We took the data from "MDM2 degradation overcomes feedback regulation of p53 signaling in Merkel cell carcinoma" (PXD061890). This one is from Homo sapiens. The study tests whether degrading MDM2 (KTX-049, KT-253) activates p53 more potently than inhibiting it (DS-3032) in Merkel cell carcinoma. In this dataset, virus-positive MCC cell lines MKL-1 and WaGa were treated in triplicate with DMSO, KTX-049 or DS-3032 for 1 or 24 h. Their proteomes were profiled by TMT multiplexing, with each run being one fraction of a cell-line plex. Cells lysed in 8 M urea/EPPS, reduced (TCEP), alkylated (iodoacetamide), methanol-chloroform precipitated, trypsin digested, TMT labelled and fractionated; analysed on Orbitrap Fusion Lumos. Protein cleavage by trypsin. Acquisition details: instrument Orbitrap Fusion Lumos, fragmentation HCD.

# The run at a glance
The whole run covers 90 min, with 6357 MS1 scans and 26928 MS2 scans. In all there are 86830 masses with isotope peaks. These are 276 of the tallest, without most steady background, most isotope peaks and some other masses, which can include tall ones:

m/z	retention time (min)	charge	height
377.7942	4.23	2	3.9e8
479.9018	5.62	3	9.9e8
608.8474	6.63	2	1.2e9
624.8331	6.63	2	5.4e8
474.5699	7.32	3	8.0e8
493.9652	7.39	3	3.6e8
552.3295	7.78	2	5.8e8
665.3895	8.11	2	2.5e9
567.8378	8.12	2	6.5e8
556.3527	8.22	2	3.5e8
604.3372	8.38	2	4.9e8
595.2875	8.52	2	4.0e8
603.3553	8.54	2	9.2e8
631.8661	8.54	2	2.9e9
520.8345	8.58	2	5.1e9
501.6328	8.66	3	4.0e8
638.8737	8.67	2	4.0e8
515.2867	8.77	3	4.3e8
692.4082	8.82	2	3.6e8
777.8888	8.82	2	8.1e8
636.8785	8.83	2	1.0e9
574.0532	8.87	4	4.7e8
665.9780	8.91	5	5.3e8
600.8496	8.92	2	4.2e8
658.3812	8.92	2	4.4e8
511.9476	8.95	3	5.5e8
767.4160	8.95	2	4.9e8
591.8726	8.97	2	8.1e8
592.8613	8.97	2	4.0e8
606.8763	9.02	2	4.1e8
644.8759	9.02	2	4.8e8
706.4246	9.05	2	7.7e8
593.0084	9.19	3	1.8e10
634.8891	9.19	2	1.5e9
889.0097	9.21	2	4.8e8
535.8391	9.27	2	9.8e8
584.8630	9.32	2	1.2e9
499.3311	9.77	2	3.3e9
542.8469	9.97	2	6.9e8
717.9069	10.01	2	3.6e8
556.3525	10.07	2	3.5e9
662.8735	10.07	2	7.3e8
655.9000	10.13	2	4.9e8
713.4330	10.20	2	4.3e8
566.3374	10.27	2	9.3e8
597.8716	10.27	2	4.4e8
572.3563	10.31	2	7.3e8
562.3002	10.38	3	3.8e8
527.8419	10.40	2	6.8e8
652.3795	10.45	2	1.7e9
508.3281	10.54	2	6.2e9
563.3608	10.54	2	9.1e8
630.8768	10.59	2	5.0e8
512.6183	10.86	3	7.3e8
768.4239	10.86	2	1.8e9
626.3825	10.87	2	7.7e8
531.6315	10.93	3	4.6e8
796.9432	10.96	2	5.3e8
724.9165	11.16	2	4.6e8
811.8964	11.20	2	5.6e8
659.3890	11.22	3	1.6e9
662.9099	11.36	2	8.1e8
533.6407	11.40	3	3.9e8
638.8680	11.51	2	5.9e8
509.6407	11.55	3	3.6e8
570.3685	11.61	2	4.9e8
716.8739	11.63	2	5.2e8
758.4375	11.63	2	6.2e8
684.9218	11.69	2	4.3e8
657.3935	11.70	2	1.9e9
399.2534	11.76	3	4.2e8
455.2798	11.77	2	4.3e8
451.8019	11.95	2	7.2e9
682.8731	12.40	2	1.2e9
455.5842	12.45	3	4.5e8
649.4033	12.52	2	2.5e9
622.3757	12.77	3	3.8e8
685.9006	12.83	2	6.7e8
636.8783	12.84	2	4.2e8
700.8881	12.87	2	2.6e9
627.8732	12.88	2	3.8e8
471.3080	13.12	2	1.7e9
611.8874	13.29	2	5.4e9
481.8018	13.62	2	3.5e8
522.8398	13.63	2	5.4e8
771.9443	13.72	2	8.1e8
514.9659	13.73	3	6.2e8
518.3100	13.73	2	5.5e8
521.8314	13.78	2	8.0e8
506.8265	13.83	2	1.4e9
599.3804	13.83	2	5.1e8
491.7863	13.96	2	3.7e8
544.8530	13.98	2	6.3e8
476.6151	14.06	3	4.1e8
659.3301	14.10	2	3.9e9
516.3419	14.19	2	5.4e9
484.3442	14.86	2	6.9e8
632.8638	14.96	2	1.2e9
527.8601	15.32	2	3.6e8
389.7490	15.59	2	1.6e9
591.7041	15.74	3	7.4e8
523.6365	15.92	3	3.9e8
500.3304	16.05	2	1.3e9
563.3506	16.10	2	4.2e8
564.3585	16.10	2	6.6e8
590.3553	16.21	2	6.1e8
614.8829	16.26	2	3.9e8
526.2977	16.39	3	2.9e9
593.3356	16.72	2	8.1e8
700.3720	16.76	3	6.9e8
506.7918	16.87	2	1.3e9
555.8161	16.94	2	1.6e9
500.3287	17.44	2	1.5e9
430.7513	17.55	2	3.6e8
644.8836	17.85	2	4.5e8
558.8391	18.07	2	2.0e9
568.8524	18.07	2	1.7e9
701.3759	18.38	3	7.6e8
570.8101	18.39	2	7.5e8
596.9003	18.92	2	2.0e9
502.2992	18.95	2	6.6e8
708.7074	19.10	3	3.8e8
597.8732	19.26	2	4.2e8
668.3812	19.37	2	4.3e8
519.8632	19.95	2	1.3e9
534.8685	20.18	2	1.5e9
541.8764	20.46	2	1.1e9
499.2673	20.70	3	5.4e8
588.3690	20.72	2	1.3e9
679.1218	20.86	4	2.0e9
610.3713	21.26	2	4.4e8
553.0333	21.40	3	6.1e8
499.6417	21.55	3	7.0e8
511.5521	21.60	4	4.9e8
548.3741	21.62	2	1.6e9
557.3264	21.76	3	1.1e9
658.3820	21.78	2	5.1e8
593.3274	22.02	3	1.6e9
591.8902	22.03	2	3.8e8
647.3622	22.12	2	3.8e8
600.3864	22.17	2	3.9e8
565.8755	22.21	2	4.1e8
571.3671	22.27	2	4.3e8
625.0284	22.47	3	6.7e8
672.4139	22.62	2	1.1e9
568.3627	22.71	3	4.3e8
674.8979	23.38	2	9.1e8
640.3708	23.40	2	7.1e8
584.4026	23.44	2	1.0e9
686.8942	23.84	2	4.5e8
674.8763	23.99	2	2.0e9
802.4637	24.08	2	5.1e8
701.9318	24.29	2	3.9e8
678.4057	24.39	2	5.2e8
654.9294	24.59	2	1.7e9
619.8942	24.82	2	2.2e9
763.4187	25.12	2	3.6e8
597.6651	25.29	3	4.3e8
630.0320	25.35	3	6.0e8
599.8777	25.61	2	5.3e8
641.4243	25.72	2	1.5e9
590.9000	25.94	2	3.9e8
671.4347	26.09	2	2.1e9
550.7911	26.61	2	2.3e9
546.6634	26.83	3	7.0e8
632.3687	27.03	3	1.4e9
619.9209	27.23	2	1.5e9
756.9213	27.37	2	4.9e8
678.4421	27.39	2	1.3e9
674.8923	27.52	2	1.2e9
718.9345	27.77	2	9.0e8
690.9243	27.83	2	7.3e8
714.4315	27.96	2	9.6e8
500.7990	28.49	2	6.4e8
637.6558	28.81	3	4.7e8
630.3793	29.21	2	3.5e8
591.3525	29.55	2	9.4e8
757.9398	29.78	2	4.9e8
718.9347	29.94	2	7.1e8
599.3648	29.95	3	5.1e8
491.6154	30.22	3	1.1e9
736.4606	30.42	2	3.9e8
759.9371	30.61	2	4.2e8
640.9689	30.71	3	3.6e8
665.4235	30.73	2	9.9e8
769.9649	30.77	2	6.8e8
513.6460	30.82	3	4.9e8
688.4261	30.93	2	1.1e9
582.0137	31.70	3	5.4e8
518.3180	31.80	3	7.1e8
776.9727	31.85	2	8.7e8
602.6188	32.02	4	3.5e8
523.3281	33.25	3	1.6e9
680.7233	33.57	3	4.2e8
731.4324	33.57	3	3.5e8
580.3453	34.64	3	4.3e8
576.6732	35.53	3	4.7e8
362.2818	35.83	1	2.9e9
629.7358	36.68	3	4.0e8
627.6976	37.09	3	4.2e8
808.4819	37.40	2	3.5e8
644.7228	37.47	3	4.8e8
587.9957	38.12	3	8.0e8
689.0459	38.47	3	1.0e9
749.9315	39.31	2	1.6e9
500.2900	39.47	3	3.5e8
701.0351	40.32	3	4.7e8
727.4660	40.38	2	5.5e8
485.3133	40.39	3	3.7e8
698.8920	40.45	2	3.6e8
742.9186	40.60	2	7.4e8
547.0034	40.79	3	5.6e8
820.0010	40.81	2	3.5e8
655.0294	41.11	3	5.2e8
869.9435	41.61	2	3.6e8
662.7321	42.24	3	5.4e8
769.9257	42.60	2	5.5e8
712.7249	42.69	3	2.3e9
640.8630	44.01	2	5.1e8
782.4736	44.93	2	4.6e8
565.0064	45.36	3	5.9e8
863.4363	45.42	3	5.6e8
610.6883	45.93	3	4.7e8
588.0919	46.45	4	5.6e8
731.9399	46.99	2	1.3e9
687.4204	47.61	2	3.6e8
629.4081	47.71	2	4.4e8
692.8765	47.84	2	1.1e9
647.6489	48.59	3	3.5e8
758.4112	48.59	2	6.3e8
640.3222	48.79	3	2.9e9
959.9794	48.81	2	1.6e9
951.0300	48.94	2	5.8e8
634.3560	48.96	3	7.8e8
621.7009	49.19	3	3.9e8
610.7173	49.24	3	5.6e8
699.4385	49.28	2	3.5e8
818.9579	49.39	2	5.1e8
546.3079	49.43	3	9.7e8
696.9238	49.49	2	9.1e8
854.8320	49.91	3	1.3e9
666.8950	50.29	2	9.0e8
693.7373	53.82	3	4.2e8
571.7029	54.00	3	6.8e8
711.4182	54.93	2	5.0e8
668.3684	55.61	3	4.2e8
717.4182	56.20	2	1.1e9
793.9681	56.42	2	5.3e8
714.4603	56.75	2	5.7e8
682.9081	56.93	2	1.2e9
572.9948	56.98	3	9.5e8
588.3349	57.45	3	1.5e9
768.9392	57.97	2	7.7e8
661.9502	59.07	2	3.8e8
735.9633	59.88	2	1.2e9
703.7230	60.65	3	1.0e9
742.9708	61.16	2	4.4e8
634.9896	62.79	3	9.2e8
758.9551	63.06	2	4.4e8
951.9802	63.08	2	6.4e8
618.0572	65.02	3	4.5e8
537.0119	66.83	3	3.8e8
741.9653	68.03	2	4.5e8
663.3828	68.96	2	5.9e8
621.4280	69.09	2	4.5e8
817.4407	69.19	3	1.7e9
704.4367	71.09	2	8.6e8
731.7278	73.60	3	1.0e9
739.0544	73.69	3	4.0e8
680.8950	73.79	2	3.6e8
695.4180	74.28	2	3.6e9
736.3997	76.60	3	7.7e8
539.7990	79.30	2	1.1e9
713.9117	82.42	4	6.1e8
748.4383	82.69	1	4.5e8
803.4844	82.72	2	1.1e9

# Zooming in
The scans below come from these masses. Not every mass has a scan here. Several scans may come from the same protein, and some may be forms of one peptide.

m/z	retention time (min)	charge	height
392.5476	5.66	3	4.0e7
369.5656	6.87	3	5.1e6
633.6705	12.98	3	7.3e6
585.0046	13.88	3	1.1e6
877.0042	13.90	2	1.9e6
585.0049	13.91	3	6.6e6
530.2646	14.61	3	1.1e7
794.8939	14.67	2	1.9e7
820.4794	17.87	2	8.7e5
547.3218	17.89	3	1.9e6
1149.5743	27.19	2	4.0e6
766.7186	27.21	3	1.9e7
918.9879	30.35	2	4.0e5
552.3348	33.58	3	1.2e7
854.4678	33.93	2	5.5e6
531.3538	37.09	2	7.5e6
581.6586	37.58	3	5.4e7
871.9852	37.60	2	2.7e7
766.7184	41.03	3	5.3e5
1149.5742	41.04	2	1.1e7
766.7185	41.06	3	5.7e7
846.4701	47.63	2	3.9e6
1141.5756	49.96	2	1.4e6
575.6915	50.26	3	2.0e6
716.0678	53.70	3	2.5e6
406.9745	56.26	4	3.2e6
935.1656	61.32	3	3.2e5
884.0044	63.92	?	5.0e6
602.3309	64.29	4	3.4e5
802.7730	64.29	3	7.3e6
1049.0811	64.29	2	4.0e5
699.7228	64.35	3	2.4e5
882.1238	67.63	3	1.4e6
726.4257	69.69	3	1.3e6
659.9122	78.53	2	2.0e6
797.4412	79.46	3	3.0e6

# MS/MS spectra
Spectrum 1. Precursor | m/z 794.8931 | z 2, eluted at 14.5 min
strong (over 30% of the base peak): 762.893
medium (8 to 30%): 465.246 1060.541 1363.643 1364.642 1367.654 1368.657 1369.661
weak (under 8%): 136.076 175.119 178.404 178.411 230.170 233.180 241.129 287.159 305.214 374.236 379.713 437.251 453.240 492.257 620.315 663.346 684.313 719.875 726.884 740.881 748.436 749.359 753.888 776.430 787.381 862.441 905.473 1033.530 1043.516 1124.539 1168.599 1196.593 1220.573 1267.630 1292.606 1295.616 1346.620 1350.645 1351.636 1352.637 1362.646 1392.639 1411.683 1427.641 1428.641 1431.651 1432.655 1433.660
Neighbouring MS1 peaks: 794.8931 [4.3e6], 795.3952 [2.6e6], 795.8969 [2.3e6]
Ranked matches:
1. [TMTpro]-C[Carbamidomethyl]PTLEQYAM[Oxidation]R - 99%
From: T-complex protein 1 subunit epsilon (CCT5, P48643)
Fragment assignments:
136.076 → imm. Y
175.119 → y1
305.214 → intact tag
437.251 → a1
465.246 → b1
492.257 → y4-CH4SO
620.315 → y5-CH4SO
663.346 → b3
684.313 → y5
748.436 → a4
749.359 → y6-CH4SO
762.893 → parent-CH4SO^2
776.430 → b4
862.441 → y7-CH4SO
905.473 → b5
1033.530 → b6
1060.541 → y9-CH4SO
1124.539 → y9
1168.599 → a7
1196.593 → b7
1267.630 → b8

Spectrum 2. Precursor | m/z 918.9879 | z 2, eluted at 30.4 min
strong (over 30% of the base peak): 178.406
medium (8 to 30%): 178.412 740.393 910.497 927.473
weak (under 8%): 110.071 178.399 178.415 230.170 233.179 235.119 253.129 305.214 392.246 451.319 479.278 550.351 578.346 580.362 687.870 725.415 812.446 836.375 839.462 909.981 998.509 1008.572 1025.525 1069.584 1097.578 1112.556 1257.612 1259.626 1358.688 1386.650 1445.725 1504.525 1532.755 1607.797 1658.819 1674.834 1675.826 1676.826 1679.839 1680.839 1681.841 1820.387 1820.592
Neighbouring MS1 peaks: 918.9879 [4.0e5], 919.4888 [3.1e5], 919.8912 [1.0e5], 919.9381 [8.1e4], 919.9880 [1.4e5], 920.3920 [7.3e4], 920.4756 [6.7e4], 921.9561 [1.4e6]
Ranked matches:
1. [TMTpro]-SSVFSDAVC[Carbamidomethyl]EK[TMTpro] - 99%
From: Interferon alpha/beta receptor 1 (IFNAR1, P17181)
Fragment assignments:
305.214 → intact tag
392.246 → b1
451.319 → y1
479.278 → b2
550.351 → a3
578.346 → b3
580.362 → y2
725.415 → b4
740.393 → y3
812.446 → b5
839.462 → y4
909.981 → parent-H2O^2
910.497 → y5
927.473 → b6
998.509 → b7
1025.525 → y6
1069.584 → a8
1097.578 → b8
1112.556 → y7
1257.612 → b9
1259.626 → y8
1358.688 → y9
1386.650 → b10
1445.725 → y10

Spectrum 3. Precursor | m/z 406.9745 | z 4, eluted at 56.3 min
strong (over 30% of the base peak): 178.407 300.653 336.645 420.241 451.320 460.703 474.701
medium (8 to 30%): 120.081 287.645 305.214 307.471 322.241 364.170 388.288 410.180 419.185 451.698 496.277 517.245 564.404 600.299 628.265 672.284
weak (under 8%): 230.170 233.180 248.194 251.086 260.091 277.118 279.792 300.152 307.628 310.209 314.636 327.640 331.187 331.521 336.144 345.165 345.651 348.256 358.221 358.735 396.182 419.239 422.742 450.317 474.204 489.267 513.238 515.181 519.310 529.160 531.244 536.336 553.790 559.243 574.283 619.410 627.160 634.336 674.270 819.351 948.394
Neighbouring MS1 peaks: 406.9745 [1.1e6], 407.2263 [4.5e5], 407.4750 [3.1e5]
Ranked matches:
1. [TMTpro]-DVDFELIK[TMTpro] + a calcium ion in place of two protons (+37.947 Da) (site open) - 90%
From: T-complex protein 1 subunit epsilon (CCT5, P48643)
Fragment assignments:
120.081 → imm. F
305.214 → intact tag
420.241 → b1
451.320 → y1
519.310 → b2
529.160 → internal VD[Cation:Ca]FE
553.790 → y6^2
564.404 → y2
672.284 → b3
819.351 → b4
948.394 → b5

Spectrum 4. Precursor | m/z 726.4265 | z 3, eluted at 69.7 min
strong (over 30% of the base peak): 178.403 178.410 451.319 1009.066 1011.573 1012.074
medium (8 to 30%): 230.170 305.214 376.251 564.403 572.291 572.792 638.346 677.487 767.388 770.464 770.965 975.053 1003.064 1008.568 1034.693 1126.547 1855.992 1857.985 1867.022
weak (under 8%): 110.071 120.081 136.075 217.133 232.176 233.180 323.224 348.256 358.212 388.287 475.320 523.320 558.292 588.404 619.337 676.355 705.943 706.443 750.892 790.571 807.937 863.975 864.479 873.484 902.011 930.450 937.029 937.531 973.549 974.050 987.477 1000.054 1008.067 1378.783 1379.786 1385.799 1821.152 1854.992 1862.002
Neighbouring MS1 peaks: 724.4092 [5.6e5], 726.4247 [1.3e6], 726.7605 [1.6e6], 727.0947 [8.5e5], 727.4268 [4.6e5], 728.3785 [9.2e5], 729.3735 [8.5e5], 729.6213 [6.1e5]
Ranked matches:
1. [TMTpro]-AFDEYGRPFLIIK[TMTpro] - 99%
From: T-complex protein 1 subunit epsilon (CCT5, P48643)
Fragment assignments:
120.081 → imm. F
136.075 → imm. Y
305.214 → intact tag
348.256 → a1
358.212 → internal PFL
376.251 → b1
451.319 → y1
523.320 → b2
564.403 → y2
572.291 → b7^2
572.792 → b7^2 isotope
638.346 → b3
677.487 → y3
705.943 → y9^2
706.443 → y9^2 isotope
750.892 → b10^2
767.388 → b4
770.464 → y10^2
770.965 → y10^2 isotope
790.571 → y4
863.975 → b12^2
930.450 → b5
987.477 → b6
1034.693 → y6
1126.547 → b7-NH3

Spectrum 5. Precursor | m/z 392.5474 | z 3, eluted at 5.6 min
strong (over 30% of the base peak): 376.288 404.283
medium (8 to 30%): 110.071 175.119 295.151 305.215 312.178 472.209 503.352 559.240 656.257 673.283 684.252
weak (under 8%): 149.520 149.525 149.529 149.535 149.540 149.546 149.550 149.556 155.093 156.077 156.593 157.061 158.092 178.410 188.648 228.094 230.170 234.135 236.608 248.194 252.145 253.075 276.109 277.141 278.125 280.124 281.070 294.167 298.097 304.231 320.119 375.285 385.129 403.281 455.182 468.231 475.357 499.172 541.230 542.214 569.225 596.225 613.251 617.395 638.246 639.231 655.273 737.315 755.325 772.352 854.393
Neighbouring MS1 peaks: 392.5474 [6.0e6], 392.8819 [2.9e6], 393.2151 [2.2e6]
Ranked matches:
1. [TMTpro]-VVNSC[Carbamidomethyl]HR - 99%
From: T-complex protein 1 subunit epsilon (CCT5, P48643)
Fragment assignments:
110.071 → imm. H
156.593 → y2^2
158.092 → y1-NH3
175.119 → y1
228.094 → y3-NH3^2
236.608 → y3^2
280.124 → y4^2
294.167 → y2-H2O
295.151 → y2-NH3
298.097 → internal C[Carbamidomethyl]H
305.215 → intact tag
312.178 → y2
376.288 → a1
385.129 → internal SC[Carbamidomethyl]H
404.283 → b1
455.182 → y3-NH3
472.209 → y3
475.357 → a2
499.172 → internal NSC[Carbamidomethyl]H
503.352 → b2
541.230 → y4-H2O
542.214 → y4-NH3
559.240 → y4
617.395 → b3
655.273 → y5-H2O
656.257 → y5-NH3
673.283 → y5
755.325 → y6-NH3
772.352 → y6

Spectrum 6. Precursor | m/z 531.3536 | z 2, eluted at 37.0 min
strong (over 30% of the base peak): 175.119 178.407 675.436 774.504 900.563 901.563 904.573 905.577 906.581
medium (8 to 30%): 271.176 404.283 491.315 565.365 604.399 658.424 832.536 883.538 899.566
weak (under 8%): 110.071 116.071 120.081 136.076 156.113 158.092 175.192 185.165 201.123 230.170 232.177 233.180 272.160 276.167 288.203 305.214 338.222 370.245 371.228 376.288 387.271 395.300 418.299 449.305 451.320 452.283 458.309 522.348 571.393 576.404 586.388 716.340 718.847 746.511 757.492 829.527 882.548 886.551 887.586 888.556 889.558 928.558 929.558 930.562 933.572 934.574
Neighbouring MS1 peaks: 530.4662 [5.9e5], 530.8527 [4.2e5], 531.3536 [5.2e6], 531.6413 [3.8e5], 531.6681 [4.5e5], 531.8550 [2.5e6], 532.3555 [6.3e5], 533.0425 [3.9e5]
Ranked matches:
1. [TMTpro]-VSIAVLR - 99%
From: Dual specificity mitogen-activated protein kinase kinase 2 (MAP2K2, P36507)
Fragment assignments:
158.092 → y1-NH3
175.119 → y1
271.176 → y2-NH3
272.160 → internal SIA
288.203 → y2
305.214 → intact tag
370.245 → y3-NH3
371.228 → internal SIAV
376.288 → a1
387.271 → y3
404.283 → b1
458.309 → y4
491.315 → b2
522.348 → parent-H2O^2
571.393 → y5
576.404 → a3
586.388 → b3-H2O
604.399 → b3
658.424 → y6
675.436 → b4
746.511 → a5
774.504 → b5
887.586 → b6

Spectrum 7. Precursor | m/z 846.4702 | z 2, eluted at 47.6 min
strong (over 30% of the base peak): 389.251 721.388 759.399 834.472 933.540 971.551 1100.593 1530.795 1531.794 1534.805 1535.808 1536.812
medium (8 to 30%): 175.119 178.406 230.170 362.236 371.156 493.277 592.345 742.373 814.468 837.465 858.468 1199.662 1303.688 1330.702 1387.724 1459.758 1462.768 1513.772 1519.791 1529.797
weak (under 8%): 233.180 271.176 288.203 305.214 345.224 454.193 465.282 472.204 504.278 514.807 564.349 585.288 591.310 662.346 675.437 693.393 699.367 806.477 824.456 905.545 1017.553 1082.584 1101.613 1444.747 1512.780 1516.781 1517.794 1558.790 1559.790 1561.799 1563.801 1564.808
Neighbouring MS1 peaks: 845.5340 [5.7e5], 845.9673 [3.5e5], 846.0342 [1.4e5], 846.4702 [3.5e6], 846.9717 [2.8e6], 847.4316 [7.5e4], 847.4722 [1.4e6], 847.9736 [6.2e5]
Ranked matches:
1. [TMTpro]-GMVELVPASDTLR - 99%
From: Phosphatidylinositol 4-phosphate 3-kinase C2 domain-containing subunit alpha (PIK3C2A, O00443)
Fragment assignments:
175.119 → y1
271.176 → y2-NH3
288.203 → y2
305.214 → intact tag
362.236 → b1
371.156 → internal PASD
389.251 → y3
465.282 → a2
472.204 → internal PASDT
493.277 → b2
504.278 → y4
564.349 → a3
585.288 → internal PASDTL
591.310 → y5
592.345 → b3
662.346 → y6
693.393 → a4
721.388 → b4
742.373 → y7-NH3
759.399 → y7
806.477 → a5
834.472 → b5
837.465 → parent-H2O^2
858.468 → y8
905.545 → a6
933.540 → b6
971.551 → y9
1082.584 → y10-H2O
1100.593 → y10
1199.662 → y11
1303.688 → b10
1330.702 → y12

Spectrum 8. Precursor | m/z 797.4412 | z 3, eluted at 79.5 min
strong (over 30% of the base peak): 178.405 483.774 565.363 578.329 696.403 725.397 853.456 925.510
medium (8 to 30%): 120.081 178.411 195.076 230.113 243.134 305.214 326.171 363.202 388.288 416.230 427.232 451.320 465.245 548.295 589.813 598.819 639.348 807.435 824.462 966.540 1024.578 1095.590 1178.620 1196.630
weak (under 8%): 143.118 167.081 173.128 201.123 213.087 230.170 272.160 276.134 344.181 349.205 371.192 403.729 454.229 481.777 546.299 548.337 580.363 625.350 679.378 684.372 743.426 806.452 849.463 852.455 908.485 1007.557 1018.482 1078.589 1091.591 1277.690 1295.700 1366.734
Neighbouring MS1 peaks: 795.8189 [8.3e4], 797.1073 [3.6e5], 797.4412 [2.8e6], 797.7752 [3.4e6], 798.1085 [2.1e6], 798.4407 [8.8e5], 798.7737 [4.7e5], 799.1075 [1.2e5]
Ranked matches:
1. [TMTpro]-C[Carbamidomethyl]LFQLETVAVTQMNK[TMTpro] - 99%
From: Actin-like protein 8 (ACTL8, Q9H568)
Fragment assignments:
120.081 → imm. F
173.128 → internal TV-CO
201.123 → internal TV
230.113 → internal TQ
243.134 → internal LE
272.160 → internal TVA
276.134 → internal FQ
305.214 → intact tag
326.171 → internal LET-H2O
344.181 → internal LET
371.192 → internal QLE
451.320 → y1
465.245 → b1
548.337 → y2-NH3
565.363 → y2
578.329 → b2
679.378 → y3-NH3
696.403 → y3
725.397 → b3
806.452 → y4-H2O
807.435 → y4-NH3
824.462 → y4
853.456 → b4
908.485 → y5-NH3
925.510 → y5
966.540 → b5
1007.557 → y6-NH3
1024.578 → y6
1078.589 → y7-NH3
1095.590 → b6
1178.620 → b7-H2O
1196.630 → b7
1277.690 → b8-H2O
1295.700 → b8
1366.734 → b9
Likely also present: [TMTpro]-GDLSTALEVAIDC[Carbamidomethyl]YEK[TMTpro] (3+, m/z 798.09): y2 580.363, y3 743.426, b6 849.463, y5 1018.482, b8 1091.591

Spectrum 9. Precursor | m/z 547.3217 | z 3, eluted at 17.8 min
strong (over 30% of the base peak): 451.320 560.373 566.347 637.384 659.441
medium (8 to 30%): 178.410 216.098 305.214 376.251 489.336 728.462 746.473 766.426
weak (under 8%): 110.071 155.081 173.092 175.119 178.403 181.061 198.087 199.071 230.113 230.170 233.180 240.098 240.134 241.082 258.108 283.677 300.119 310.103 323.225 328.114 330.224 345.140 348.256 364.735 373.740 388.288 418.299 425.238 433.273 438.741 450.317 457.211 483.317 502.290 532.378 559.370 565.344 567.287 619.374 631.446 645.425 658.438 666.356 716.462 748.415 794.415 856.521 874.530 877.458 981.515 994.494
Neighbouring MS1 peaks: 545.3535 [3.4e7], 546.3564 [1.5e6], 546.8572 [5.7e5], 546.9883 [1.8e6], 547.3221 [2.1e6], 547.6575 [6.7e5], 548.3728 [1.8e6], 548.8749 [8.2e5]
Ranked matches:
1. [TMTpro]-ALAVSQEADK[TMTpro] - 99%
From: T-complex protein 1 subunit epsilon (CCT5, P48643)
Fragment assignments:
198.087 → internal SQ-H2O
216.098 → internal SQ
230.113 → internal QE-CO
240.098 → internal QE-H2O
258.108 → internal QE
283.677 → y2^2
305.214 → intact tag
345.140 → internal SQE
348.256 → a1
376.251 → b1
438.741 → y5-H2O^2
451.320 → y1
489.336 → b2
532.378 → a3
560.373 → b3
566.347 → y2
619.374 → y3-H2O
631.446 → a4
637.384 → y3
659.441 → b4
728.462 → b5-H2O
746.473 → b5
748.415 → y4-H2O
766.426 → y4
856.521 → b6-H2O
874.530 → b6
877.458 → y5-NH3
981.515 → y6

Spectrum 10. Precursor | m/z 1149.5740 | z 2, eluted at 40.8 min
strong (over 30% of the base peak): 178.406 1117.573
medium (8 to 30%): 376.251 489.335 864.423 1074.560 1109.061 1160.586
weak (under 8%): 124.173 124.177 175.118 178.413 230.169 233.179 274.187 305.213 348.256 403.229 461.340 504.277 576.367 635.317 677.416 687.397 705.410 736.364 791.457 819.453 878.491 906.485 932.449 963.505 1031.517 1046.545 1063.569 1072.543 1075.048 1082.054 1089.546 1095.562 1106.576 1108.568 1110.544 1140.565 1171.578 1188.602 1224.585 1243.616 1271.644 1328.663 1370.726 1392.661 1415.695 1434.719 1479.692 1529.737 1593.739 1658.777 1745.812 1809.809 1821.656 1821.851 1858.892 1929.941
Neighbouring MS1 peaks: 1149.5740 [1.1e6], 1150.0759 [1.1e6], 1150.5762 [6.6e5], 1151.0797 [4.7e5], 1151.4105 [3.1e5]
Ranked matches:
1. [TMTpro]-ALSENSGM[Oxidation]NPIQTMTEVR - 99%
From: T-complex protein 1 subunit epsilon (CCT5, P48643)
Fragment assignments:
175.118 → y1
274.187 → y2
305.213 → intact tag
348.256 → a1
376.251 → b1
403.229 → y3
461.340 → a2
489.335 → b2
504.277 → y4
576.367 → b3
635.317 → y5
677.416 → a4
687.397 → b4-H2O
705.410 → b4
736.364 → y6
791.457 → a5
819.453 → b5
864.423 → y7
878.491 → a6
906.485 → b6
963.505 → b7
1046.545 → b8-CH4SO
1074.560 → y9
1110.544 → b8
1117.573 → parent-CH4SO^2
1140.565 → parent-H2O^2
1160.586 → b9-CH4SO
1171.578 → y10-NH3
1188.602 → y10
1224.585 → b9
1271.644 → y11-CH4SO
1328.663 → y12-CH4SO
1370.726 → b11-CH4SO
1392.661 → y12
1415.695 → y13-CH4SO
1434.719 → b11
1479.692 → y13
1529.737 → y14-CH4SO
1593.739 → y14
1658.777 → y15-CH4SO
1745.812 → y16-CH4SO
1809.809 → y16
1858.892 → y17-CH4SO

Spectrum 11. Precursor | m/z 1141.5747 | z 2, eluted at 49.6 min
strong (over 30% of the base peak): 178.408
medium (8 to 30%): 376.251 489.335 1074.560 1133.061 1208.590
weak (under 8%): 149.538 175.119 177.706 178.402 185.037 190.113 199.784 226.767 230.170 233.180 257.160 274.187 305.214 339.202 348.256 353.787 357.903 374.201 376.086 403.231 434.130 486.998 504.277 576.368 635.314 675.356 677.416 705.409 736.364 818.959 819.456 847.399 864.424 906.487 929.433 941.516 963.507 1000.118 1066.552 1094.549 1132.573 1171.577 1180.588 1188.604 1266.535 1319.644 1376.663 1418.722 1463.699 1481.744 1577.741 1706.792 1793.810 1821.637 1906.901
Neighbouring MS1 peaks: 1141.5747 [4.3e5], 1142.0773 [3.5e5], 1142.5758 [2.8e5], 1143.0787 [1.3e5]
Against scan 10, this peptide measures about 16.00 Da lighter. The peaks in common include scan 10's y2, y3, y4, y5, y6, y7, y9 and y10. Shifted by that mass: scan 10's b8 to 1094.549, b9 to 1208.590, b11 to 1418.722, y12 to 1376.663, y13 to 1463.699.
Ranked matches:
1. [TMTpro]-ALSENSGMNPIQTMTEVR - 99%
From: T-complex protein 1 subunit epsilon (CCT5, P48643)
Fragment assignments:
175.119 → y1
257.160 → y2-NH3
274.187 → y2
305.214 → intact tag
339.202 → internal PIQ
348.256 → a1
376.251 → b1
403.231 → y3
489.335 → b2
504.277 → y4
576.368 → b3
635.314 → y5
677.416 → a4
705.409 → b4
736.364 → y6
819.456 → b5
847.399 → y7-NH3
864.424 → y7
906.487 → b6
963.507 → b7
1066.552 → a8
1074.560 → y9
1094.549 → b8
1132.573 → parent-H2O^2
1133.061 → parent-NH3^2
1171.577 → y10-NH3
1180.588 → a9
1188.604 → y10
1208.590 → b9
1319.644 → y11
1376.663 → y12
1418.722 → b11
1463.699 → y13
1577.741 → y14
1706.792 → y15
1793.810 → y16
1906.901 → y17

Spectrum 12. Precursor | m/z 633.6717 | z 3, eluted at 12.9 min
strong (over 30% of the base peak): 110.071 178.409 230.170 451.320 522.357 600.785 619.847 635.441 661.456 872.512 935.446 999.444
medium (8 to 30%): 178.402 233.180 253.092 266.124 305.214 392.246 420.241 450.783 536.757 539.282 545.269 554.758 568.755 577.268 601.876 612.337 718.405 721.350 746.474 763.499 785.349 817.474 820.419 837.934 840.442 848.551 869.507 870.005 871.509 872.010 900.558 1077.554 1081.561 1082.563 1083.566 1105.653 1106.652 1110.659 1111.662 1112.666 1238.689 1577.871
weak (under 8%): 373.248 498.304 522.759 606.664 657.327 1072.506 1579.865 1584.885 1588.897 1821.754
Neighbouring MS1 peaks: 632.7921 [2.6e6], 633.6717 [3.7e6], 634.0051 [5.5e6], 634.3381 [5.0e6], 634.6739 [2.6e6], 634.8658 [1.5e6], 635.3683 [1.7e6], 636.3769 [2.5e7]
Ranked matches:
1. [TMTpro]-SM[Oxidation]MDVDHQIAK[TMTpro] - 95%
From: T-complex protein 1 subunit epsilon (CCT5, P48643)
Fragment assignments:
110.071 → imm. H
305.214 → intact tag
392.246 → b1
450.783 → y5^2
451.320 → y1
522.357 → y2
539.282 → b2
568.755 → b7^2
612.337 → parent-CH4SO^3
635.441 → y3
721.350 → b4-CH4SO
746.474 → y4-NH3
763.499 → y4
785.349 → b4
820.419 → b5-CH4SO
900.558 → y5
935.446 → b6-CH4SO
999.444 → b6
1072.506 → b7-CH4SO

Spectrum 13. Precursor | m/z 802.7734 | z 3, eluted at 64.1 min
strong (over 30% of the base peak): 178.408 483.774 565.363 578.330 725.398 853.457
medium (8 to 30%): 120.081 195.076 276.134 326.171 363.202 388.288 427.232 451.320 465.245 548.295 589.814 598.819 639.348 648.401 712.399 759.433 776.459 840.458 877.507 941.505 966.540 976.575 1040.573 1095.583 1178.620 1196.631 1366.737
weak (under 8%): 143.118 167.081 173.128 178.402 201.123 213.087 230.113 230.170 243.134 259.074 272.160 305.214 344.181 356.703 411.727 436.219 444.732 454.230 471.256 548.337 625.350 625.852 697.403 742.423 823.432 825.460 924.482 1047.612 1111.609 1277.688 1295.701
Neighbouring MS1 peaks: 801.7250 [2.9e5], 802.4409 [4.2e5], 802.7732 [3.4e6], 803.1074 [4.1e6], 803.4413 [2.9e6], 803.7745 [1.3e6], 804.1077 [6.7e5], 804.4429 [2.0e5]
Against scan 8, this peptide measures about 16.00 Da heavier. Shared peaks include that scan's b4, b5, b6, b7, b8, b9, y1 and y2. Shifted by that mass: that scan's y3 to 712.399, y4 to 840.458, y5 to 941.505, y6 to 1040.573.
Ranked matches:
1. [TMTpro]-C[Carbamidomethyl]LFQLETVAVTQM[Oxidation]NK[TMTpro] - 99%
From: Actin-like protein 8 (ACTL8, Q9H568)
Fragment assignments:
120.081 → imm. F
173.128 → internal TV-CO
201.123 → internal TV
230.113 → internal TQ
243.134 → internal LE
272.160 → internal TVA
276.134 → internal FQ
305.214 → intact tag
326.171 → internal LET-H2O
344.181 → internal LET
356.703 → y3^2
451.320 → y1
465.245 → b1
471.256 → y5^2
548.337 → y2-NH3
565.363 → y2
578.330 → b2
648.401 → y3-CH4SO
697.403 → a3
712.399 → y3
725.398 → b3
776.459 → y4-CH4SO
823.432 → y4-NH3
825.460 → a4
840.458 → y4
853.457 → b4
877.507 → y5-CH4SO
924.482 → y5-NH3
941.505 → y5
966.540 → b5
976.575 → y6-CH4SO
1040.573 → y6
1047.612 → y7-CH4SO
1095.583 → b6
1111.609 → y7
1178.620 → b7-H2O
1196.631 → b7
1277.688 → b8-H2O
1295.701 → b8
1366.737 → b9

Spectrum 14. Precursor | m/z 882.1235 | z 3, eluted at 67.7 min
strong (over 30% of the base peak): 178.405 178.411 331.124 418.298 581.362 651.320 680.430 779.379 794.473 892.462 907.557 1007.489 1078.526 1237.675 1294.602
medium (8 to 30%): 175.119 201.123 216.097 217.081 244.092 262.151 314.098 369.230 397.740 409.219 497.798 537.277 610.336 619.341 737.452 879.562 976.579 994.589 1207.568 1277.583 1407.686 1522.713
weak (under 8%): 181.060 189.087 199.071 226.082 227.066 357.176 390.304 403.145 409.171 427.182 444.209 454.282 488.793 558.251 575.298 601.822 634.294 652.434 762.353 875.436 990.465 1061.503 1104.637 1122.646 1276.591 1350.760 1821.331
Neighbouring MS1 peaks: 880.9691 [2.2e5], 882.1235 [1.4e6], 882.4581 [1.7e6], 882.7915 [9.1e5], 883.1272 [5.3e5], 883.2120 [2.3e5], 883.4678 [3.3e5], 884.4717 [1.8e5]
Ranked matches:
1. [TMTpro]-LYVGGLSQDISEADLQNQFSR - 99%
From: Nucleolar protein 8 (NOL8, Q76FK4)
Fragment assignments:
175.119 → y1
189.087 → internal SE-CO
199.071 → internal SE-H2O
201.123 → internal LS
216.097 → internal SQ
217.081 → internal SE
244.092 → internal QD
262.151 → y2
331.124 → internal SQD
357.176 → internal QDI
390.304 → a1
403.145 → internal SEAD
409.219 → y3
418.298 → b1
444.209 → internal LSQD
537.277 → y4
581.362 → b2
634.294 → y5-NH3
651.320 → y5
652.434 → a3
680.430 → b3
737.452 → b4
762.353 → y6-NH3
779.379 → y6
794.473 → b5
875.436 → y7-NH3
879.562 → a6
892.462 → y7
907.557 → b6
976.579 → b7-H2O
990.465 → y8-NH3
994.589 → b7
1007.489 → y8
1061.503 → y9-NH3
1078.526 → y9
1104.637 → b8-H2O
1122.646 → b8
1207.568 → y10
1237.675 → b9
1276.591 → y11-H2O
1277.583 → y11-NH3
1294.602 → y11
1350.760 → b10
1407.686 → y12
1522.713 → y13

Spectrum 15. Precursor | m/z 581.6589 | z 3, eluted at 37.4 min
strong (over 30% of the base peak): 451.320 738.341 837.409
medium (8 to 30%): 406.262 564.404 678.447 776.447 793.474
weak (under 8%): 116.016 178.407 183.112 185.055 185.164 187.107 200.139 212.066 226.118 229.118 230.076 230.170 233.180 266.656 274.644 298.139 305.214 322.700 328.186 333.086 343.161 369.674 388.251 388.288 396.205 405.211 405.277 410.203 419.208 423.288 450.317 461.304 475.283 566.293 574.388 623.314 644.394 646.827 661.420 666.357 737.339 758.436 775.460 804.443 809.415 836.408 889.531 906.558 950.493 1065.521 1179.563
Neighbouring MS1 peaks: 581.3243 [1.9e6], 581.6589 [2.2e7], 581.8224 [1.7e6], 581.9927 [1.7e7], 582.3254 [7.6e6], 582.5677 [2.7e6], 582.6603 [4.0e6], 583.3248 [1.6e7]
Ranked matches:
1. [TMTpro]-TC[Carbamidomethyl]GDVLDNLK[TMTpro] - 99%
From: Spermine synthase (SMS, P52788)
Fragment assignments:
229.118 → internal LD
230.076 → internal DN
305.214 → intact tag
328.186 → internal DVL
333.086 → internal C[Carbamidomethyl]GD
343.161 → internal LDN
406.262 → b1
451.320 → y1
564.404 → y2
566.293 → b2
623.314 → b3
661.420 → y3-NH3
678.447 → y3
738.341 → b4
775.460 → y4-H2O
776.447 → y4-NH3
793.474 → y4
809.415 → a5
837.409 → b5
889.531 → y5-NH3
906.558 → y5
950.493 → b6
1065.521 → b7
1179.563 → b8

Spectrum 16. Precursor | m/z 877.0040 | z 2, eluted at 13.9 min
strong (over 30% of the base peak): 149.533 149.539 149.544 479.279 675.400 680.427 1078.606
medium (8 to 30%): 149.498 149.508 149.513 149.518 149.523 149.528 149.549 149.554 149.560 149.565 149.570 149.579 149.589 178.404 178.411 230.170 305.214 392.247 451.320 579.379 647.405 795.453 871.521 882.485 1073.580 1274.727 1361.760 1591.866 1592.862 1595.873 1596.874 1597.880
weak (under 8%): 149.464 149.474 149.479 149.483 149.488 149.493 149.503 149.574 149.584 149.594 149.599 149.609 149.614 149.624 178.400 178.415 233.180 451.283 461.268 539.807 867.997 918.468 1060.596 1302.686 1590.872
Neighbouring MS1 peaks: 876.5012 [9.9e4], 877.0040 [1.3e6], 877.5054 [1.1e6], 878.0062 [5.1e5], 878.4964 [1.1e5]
Ranked matches:
1. [TMTpro]-SSPVPVSDTQK[TMTpro] - 99%
From: Nucleolar protein 8 (NOL8, Q76FK4)
Fragment assignments:
305.214 → intact tag
392.247 → b1
451.283 → a2
451.320 → y1
461.268 → b2-H2O
479.279 → b2
539.807 → y7^2
579.379 → y2
647.405 → a4
675.400 → b4
680.427 → y3
795.453 → y4
867.997 → parent-H2O^2
871.521 → b6
882.485 → y5
1060.596 → y7-H2O
1073.580 → b8
1078.606 → y7
1274.727 → y9
1302.686 → b10
1361.760 → y10

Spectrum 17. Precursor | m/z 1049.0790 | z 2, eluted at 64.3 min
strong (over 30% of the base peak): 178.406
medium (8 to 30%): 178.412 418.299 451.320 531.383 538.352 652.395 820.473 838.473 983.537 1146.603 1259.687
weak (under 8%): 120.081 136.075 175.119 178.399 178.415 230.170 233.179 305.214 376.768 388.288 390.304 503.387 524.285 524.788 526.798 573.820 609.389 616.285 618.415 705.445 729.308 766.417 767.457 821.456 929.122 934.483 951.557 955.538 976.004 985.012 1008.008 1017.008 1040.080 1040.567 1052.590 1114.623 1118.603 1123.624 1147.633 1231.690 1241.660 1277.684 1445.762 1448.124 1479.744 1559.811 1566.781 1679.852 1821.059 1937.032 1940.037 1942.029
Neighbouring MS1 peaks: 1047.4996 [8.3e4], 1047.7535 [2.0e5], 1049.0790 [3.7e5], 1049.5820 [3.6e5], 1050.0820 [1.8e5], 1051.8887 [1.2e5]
Ranked matches:
1. [TMTpro]-LISSDYYIWNSK[TMTpro] - 99%
From: AP-5 complex subunit mu-1 (AP5M1, Q9H0R1)
Fragment assignments:
136.075 → imm. Y
305.214 → intact tag
390.304 → a1
418.299 → b1
451.320 → y1
503.387 → a2
531.383 → b2
538.352 → y2
618.415 → b3
652.395 → y3
705.445 → b4
820.473 → b5
838.473 → y4
951.557 → y5
983.537 → b6
1040.080 → parent-H2O^2
1040.567 → parent-NH3^2
1114.623 → y6
1118.603 → a7
1146.603 → b7
1231.690 → a8
1259.687 → b8
1277.684 → y7
1445.762 → b9
1479.744 → y9
1559.811 → b10
1566.781 → y10
1679.852 → y11
Likely also present: [TMTpro]-VQETGDIVISNAYVDLAPTSGTSAK[TMTpro] (3+, m/z 1048.90): y3 609.389, y5 767.457, b6 934.483, y7 955.538, y8 1052.590, y9 1123.624

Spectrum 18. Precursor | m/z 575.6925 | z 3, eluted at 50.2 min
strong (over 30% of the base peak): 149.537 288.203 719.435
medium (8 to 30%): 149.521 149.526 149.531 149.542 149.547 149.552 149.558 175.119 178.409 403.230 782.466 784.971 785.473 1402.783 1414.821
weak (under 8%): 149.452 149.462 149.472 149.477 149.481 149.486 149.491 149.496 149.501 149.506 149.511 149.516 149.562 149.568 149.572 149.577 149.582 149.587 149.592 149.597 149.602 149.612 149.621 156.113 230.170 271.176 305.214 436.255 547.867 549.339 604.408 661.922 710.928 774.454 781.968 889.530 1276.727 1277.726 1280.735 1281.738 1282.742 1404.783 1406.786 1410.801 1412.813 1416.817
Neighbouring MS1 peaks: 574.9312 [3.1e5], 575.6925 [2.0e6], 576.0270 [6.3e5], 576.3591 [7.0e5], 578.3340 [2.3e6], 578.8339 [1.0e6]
Ranked matches:
1. [TMTpro]-MILK[TMTpro]IDDIR - 99%
From: T-complex protein 1 subunit epsilon (CCT5, P48643)
Fragment assignments:
175.119 → y1
271.176 → y2-NH3
288.203 → y2
305.214 → intact tag
403.230 → y3
436.255 → b1
547.867 → b4^2
549.339 → b2
604.408 → b5^2
661.922 → b6^2
710.928 → b7-NH3^2
719.435 → b7^2

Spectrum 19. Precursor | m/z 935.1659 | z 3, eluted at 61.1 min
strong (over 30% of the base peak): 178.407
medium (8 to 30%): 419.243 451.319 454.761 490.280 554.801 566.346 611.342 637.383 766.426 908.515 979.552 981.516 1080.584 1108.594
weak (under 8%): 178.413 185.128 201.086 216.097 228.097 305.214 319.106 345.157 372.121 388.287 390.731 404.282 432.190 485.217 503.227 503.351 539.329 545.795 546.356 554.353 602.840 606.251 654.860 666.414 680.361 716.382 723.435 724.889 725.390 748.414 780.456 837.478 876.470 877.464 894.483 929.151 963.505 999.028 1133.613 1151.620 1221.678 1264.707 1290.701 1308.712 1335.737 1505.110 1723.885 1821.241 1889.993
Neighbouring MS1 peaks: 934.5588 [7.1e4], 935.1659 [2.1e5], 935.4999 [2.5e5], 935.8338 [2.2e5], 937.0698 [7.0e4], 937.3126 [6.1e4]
Against scan 9, the neutral mass is about 1163.53 Da heavier. Shared peaks include scan 9's y1, y2, y3, y4 and y6. Shifted by that mass: that scan's b3 to 1723.885 (b15 here).
Ranked matches:
1. [TMTpro]-VVYGGGAAEISC[Carbamidomethyl]ALAVSQEADK[TMTpro] - 99%
From: T-complex protein 1 subunit epsilon (CCT5, P48643)
Fragment assignments:
185.128 → internal AL
201.086 → internal AE
216.097 → internal SQ
305.214 → intact tag
319.106 → internal SC[Carbamidomethyl]A
345.157 → internal C[Carbamidomethyl]AL
404.282 → b1
432.190 → internal ISC[Carbamidomethyl]A
451.319 → y1
503.351 → b2
566.346 → y2
637.383 → y3
666.414 → b3
723.435 → b4
748.414 → y4-H2O
766.426 → y4
780.456 → b5
837.478 → b6
876.470 → y5-H2O
877.464 → y5-NH3
894.483 → y5
908.515 → b7
929.151 → parent-H2O^3
963.505 → y6-H2O
979.552 → b8
981.516 → y6
1080.584 → y7
1108.594 → b9
1133.613 → y8-H2O
1151.620 → y8
1221.678 → b10
1264.707 → y9
1290.701 → b11-H2O
1308.712 → b11
1335.737 → y10
1723.885 → b15

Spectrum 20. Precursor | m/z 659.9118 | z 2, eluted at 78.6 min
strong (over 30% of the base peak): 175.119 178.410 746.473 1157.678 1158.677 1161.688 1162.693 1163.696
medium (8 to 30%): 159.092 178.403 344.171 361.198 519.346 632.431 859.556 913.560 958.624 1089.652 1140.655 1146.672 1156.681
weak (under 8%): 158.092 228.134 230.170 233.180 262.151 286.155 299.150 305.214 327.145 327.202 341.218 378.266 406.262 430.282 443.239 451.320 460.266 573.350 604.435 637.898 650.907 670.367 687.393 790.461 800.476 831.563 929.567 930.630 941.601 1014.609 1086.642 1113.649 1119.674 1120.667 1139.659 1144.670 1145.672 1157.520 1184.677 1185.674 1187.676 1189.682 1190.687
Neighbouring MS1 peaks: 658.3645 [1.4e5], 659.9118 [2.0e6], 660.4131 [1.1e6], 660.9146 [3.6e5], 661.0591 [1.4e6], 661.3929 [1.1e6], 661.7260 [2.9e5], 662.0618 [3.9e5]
Ranked matches:
1. [TMTpro]-TLLNLVWR - 99%
From: Ubiquitin-protein ligase E3C (UBE3C, Q15386)
Fragment assignments:
158.092 → y1-NH3
159.092 → imm. W
175.119 → y1
305.214 → intact tag
327.202 → internal NLV
341.218 → internal LLN
344.171 → y2-NH3
361.198 → y2
378.266 → a1
406.262 → b1
443.239 → y3-NH3
460.266 → y3
519.346 → b2
573.350 → y4
604.435 → a3
632.431 → b3
650.907 → parent-H2O^2
670.367 → y5-NH3
687.393 → y5
746.473 → b4
800.476 → y6
831.563 → a5
859.556 → b5
913.560 → y7
930.630 → a6
941.601 → b6-NH3
958.624 → b6

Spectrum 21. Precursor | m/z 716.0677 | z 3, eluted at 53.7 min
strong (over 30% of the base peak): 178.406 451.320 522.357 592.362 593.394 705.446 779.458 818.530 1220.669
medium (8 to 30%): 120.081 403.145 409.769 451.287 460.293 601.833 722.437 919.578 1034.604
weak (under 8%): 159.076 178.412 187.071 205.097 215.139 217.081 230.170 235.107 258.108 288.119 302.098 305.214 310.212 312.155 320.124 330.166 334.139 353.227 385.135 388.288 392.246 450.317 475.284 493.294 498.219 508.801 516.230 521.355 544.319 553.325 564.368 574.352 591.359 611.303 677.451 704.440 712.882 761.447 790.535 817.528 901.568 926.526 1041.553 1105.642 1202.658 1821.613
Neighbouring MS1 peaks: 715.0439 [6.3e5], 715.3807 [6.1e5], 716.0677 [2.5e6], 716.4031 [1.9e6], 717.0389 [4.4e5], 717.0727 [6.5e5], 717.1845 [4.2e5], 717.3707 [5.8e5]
Ranked matches:
1. [TMTpro]-STVLLTDADFGEAAK[TMTpro] - 99%
From: Cell adhesion molecule DSCAM (DSCAM, O60469)
Fragment assignments:
120.081 → imm. F
159.076 → internal DA-CO
187.071 → internal DA
205.097 → internal FG
215.139 → internal LT
217.081 → internal TD
258.108 → internal GEA
288.119 → internal TDA
302.098 → internal DAD
305.214 → intact tag
312.155 → internal LTD-H2O
320.124 → internal DFG
330.166 → internal LTD
334.139 → internal ADF
392.246 → b1
403.145 → internal TDAD
451.320 → y1
475.284 → b2-H2O
493.294 → b2
522.357 → y2
564.368 → a3
574.352 → b3-H2O
592.362 → b3
593.394 → y3
677.451 → a4
705.446 → b4
722.437 → y4
761.447 → y5-H2O
779.458 → y5
790.535 → a5
818.530 → b5
901.568 → b6-H2O
919.578 → b6
926.526 → y6
1034.604 → b7
1041.553 → y7
1105.642 → b8
1202.658 → b9-H2O
1220.669 → b9

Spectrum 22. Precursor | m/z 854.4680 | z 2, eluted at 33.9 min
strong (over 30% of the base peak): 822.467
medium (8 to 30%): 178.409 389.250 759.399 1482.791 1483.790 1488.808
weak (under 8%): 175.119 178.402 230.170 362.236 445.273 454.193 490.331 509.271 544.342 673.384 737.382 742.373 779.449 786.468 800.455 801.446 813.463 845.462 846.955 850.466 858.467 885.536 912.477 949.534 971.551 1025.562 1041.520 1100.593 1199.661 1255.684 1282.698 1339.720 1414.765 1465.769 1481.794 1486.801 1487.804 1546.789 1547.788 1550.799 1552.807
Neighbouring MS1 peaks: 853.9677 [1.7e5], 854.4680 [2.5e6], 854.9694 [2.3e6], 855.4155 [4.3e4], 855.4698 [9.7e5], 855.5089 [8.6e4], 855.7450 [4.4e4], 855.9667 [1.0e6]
Compared with scan 7, the neutral mass is about 16.00 Da heavier. Recurring here: that scan's b1, y1, y3, y7, y8, y9, y10 and y11. Moved by the same mass: that scan's b2 to 509.271, b4 to 737.382, b5 to 850.466, b6 to 949.534.
Ranked matches:
1. [TMTpro]-GM[Oxidation]VELVPASDTLR - 99%
From: Phosphatidylinositol 4-phosphate 3-kinase C2 domain-containing subunit alpha (PIK3C2A, O00443)
Fragment assignments:
175.119 → y1
362.236 → b1
389.250 → y3
445.273 → b2-CH4SO
509.271 → b2
544.342 → b3-CH4SO
673.384 → b4-CH4SO
737.382 → b4
742.373 → y7-NH3
759.399 → y7
786.468 → b5-CH4SO
822.467 → a5
845.462 → parent-H2O^2
850.466 → b5
858.467 → y8
885.536 → b6-CH4SO
949.534 → b6
971.551 → y9
1100.593 → y10
1199.661 → y11
1255.684 → b10-CH4SO
1282.698 → y12-CH4SO

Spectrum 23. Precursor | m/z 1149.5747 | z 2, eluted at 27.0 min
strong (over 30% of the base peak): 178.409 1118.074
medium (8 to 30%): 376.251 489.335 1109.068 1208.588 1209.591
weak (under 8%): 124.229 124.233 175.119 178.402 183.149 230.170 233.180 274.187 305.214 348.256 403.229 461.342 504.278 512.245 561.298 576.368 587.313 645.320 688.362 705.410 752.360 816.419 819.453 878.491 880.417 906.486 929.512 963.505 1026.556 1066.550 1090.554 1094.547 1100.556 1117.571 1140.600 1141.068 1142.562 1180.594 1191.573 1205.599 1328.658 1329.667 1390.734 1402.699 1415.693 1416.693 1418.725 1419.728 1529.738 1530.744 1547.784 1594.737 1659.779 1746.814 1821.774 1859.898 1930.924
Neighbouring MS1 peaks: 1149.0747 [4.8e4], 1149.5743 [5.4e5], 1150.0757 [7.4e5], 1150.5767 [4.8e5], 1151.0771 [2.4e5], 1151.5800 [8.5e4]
The same precursor as scan 10, but 14 min earlier. A modification may sit on another residue here, which would move the fragments between the two sites. Recurring here: that scan's b4, b5, b6, b7, y1, y2, y3 and y4.
Ranked matches:
1. [TMTpro]-ALSENSGMNPIQTM[Oxidation]TEVR - 99%
From: T-complex protein 1 subunit epsilon (CCT5, P48643)
Fragment assignments:
175.119 → y1
274.187 → y2
305.214 → intact tag
348.256 → a1
376.251 → b1
403.229 → y3
461.342 → a2
489.335 → b2
504.278 → y4
576.368 → b3
587.313 → y5-CH4SO
688.362 → y6-CH4SO
705.410 → b4
752.360 → y6
816.419 → y7-CH4SO
819.453 → b5
878.491 → a6
880.417 → y7
906.486 → b6
963.505 → b7
1026.556 → y9-CH4SO
1066.550 → a8
1090.554 → y9
1094.547 → b8
1117.571 → parent-CH4SO^2
1140.600 → y10-CH4SO
1141.068 → parent-NH3^2
1180.594 → a9
1191.573 → b9-NH3
1208.588 → b9
1209.591 → b9 isotope
1328.658 → y12-CH4SO
1329.667 → y12-CH4SO isotope
1390.734 → a11
1415.693 → y13-CH4SO
1418.725 → b11
1419.728 → b11 isotope
1529.738 → y14-CH4SO

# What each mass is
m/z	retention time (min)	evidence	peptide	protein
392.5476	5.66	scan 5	[TMTpro]-VVNSC[Carbamidomethyl]HR	CCT5
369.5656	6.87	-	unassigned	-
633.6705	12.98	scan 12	[TMTpro]-SM[Oxidation]MDVDHQIAK[TMTpro]	CCT5
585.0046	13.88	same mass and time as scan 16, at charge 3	[TMTpro]-SSPVPVSDTQK[TMTpro]	NOL8
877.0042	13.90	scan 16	[TMTpro]-SSPVPVSDTQK[TMTpro]	NOL8
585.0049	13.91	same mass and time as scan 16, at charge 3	[TMTpro]-SSPVPVSDTQK[TMTpro]	NOL8
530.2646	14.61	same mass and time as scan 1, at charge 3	[TMTpro]-C[Carbamidomethyl]PTLEQYAM[Oxidation]R	CCT5
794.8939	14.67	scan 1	[TMTpro]-C[Carbamidomethyl]PTLEQYAM[Oxidation]R	CCT5
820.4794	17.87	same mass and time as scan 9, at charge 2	[TMTpro]-ALAVSQEADK[TMTpro]	CCT5
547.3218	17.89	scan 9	[TMTpro]-ALAVSQEADK[TMTpro]	CCT5
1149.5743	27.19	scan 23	[TMTpro]-ALSENSGMNPIQTM[Oxidation]TEVR	CCT5
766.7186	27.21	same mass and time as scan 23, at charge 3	[TMTpro]-ALSENSGMNPIQTM[Oxidation]TEVR	CCT5
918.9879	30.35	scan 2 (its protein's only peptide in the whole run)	[TMTpro]-SSVFSDAVC[Carbamidomethyl]EK[TMTpro]	IFNAR1 (rests on one peptide)
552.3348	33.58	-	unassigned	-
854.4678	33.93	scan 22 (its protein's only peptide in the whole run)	[TMTpro]-GM[Oxidation]VELVPASDTLR	PIK3C2A (rests on one peptide)
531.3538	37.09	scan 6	[TMTpro]-VSIAVLR	MAP2K2
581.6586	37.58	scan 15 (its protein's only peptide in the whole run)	[TMTpro]-TC[Carbamidomethyl]GDVLDNLK[TMTpro]	SMS (rests on one peptide)
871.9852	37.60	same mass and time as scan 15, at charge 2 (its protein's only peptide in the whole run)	[TMTpro]-TC[Carbamidomethyl]GDVLDNLK[TMTpro]	SMS (rests on one peptide)
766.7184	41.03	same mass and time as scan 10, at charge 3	[TMTpro]-ALSENSGM[Oxidation]NPIQTMTEVR	CCT5
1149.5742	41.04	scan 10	[TMTpro]-ALSENSGM[Oxidation]NPIQTMTEVR	CCT5
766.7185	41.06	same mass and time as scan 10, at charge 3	[TMTpro]-ALSENSGM[Oxidation]NPIQTMTEVR	CCT5
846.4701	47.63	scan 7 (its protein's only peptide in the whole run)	[TMTpro]-GMVELVPASDTLR	PIK3C2A (rests on one peptide)
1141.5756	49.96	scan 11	[TMTpro]-ALSENSGMNPIQTMTEVR	CCT5
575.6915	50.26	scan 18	[TMTpro]-MILK[TMTpro]IDDIR	CCT5
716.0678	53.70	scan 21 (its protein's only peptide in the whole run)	[TMTpro]-STVLLTDADFGEAAK[TMTpro]	DSCAM (rests on one peptide)
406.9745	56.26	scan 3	[TMTpro]-DVDFELIK[TMTpro] and a calcium ion in place of two protons (+37.947 Da), position not fixed by the fragments	CCT5
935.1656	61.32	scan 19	[TMTpro]-VVYGGGAAEISC[Carbamidomethyl]ALAVSQEADK[TMTpro]	CCT5
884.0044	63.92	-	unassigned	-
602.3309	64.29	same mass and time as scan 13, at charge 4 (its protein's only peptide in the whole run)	[TMTpro]-C[Carbamidomethyl]LFQLETVAVTQM[Oxidation]NK[TMTpro]	ACTL8 (rests on one peptide)
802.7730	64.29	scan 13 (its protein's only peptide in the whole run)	[TMTpro]-C[Carbamidomethyl]LFQLETVAVTQM[Oxidation]NK[TMTpro]	ACTL8 (rests on one peptide)
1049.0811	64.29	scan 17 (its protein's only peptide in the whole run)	[TMTpro]-LISSDYYIWNSK[TMTpro]	AP5M1 (rests on one peptide)
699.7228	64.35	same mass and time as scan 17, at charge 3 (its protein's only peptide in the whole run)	[TMTpro]-LISSDYYIWNSK[TMTpro]	AP5M1 (rests on one peptide)
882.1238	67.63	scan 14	[TMTpro]-LYVGGLSQDISEADLQNQFSR	NOL8
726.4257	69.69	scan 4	[TMTpro]-AFDEYGRPFLIIK[TMTpro]	CCT5
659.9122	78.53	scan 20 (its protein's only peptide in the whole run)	[TMTpro]-TLLNLVWR	UBE3C (rests on one peptide)
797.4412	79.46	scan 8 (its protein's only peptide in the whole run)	[TMTpro]-C[Carbamidomethyl]LFQLETVAVTQMNK[TMTpro]	ACTL8 (rests on one peptide)

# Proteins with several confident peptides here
- Scans 1, 3, 4, 5, 9, 10, 11, 12, 18, 19 and 23: 9 peptides of T-complex protein 1 subunit epsilon (CCT5, P48643). These scans cover residues 8-20, 79-89, 177-183, 203-210, 418-449, 461-478 and 526-534 of its 541 residues.
- Scans 14 and 16: 2 peptides of Nucleolar protein 8 (NOL8, Q76FK4). These scans cover residues 10-30 and 267-277 of its 1167 residues.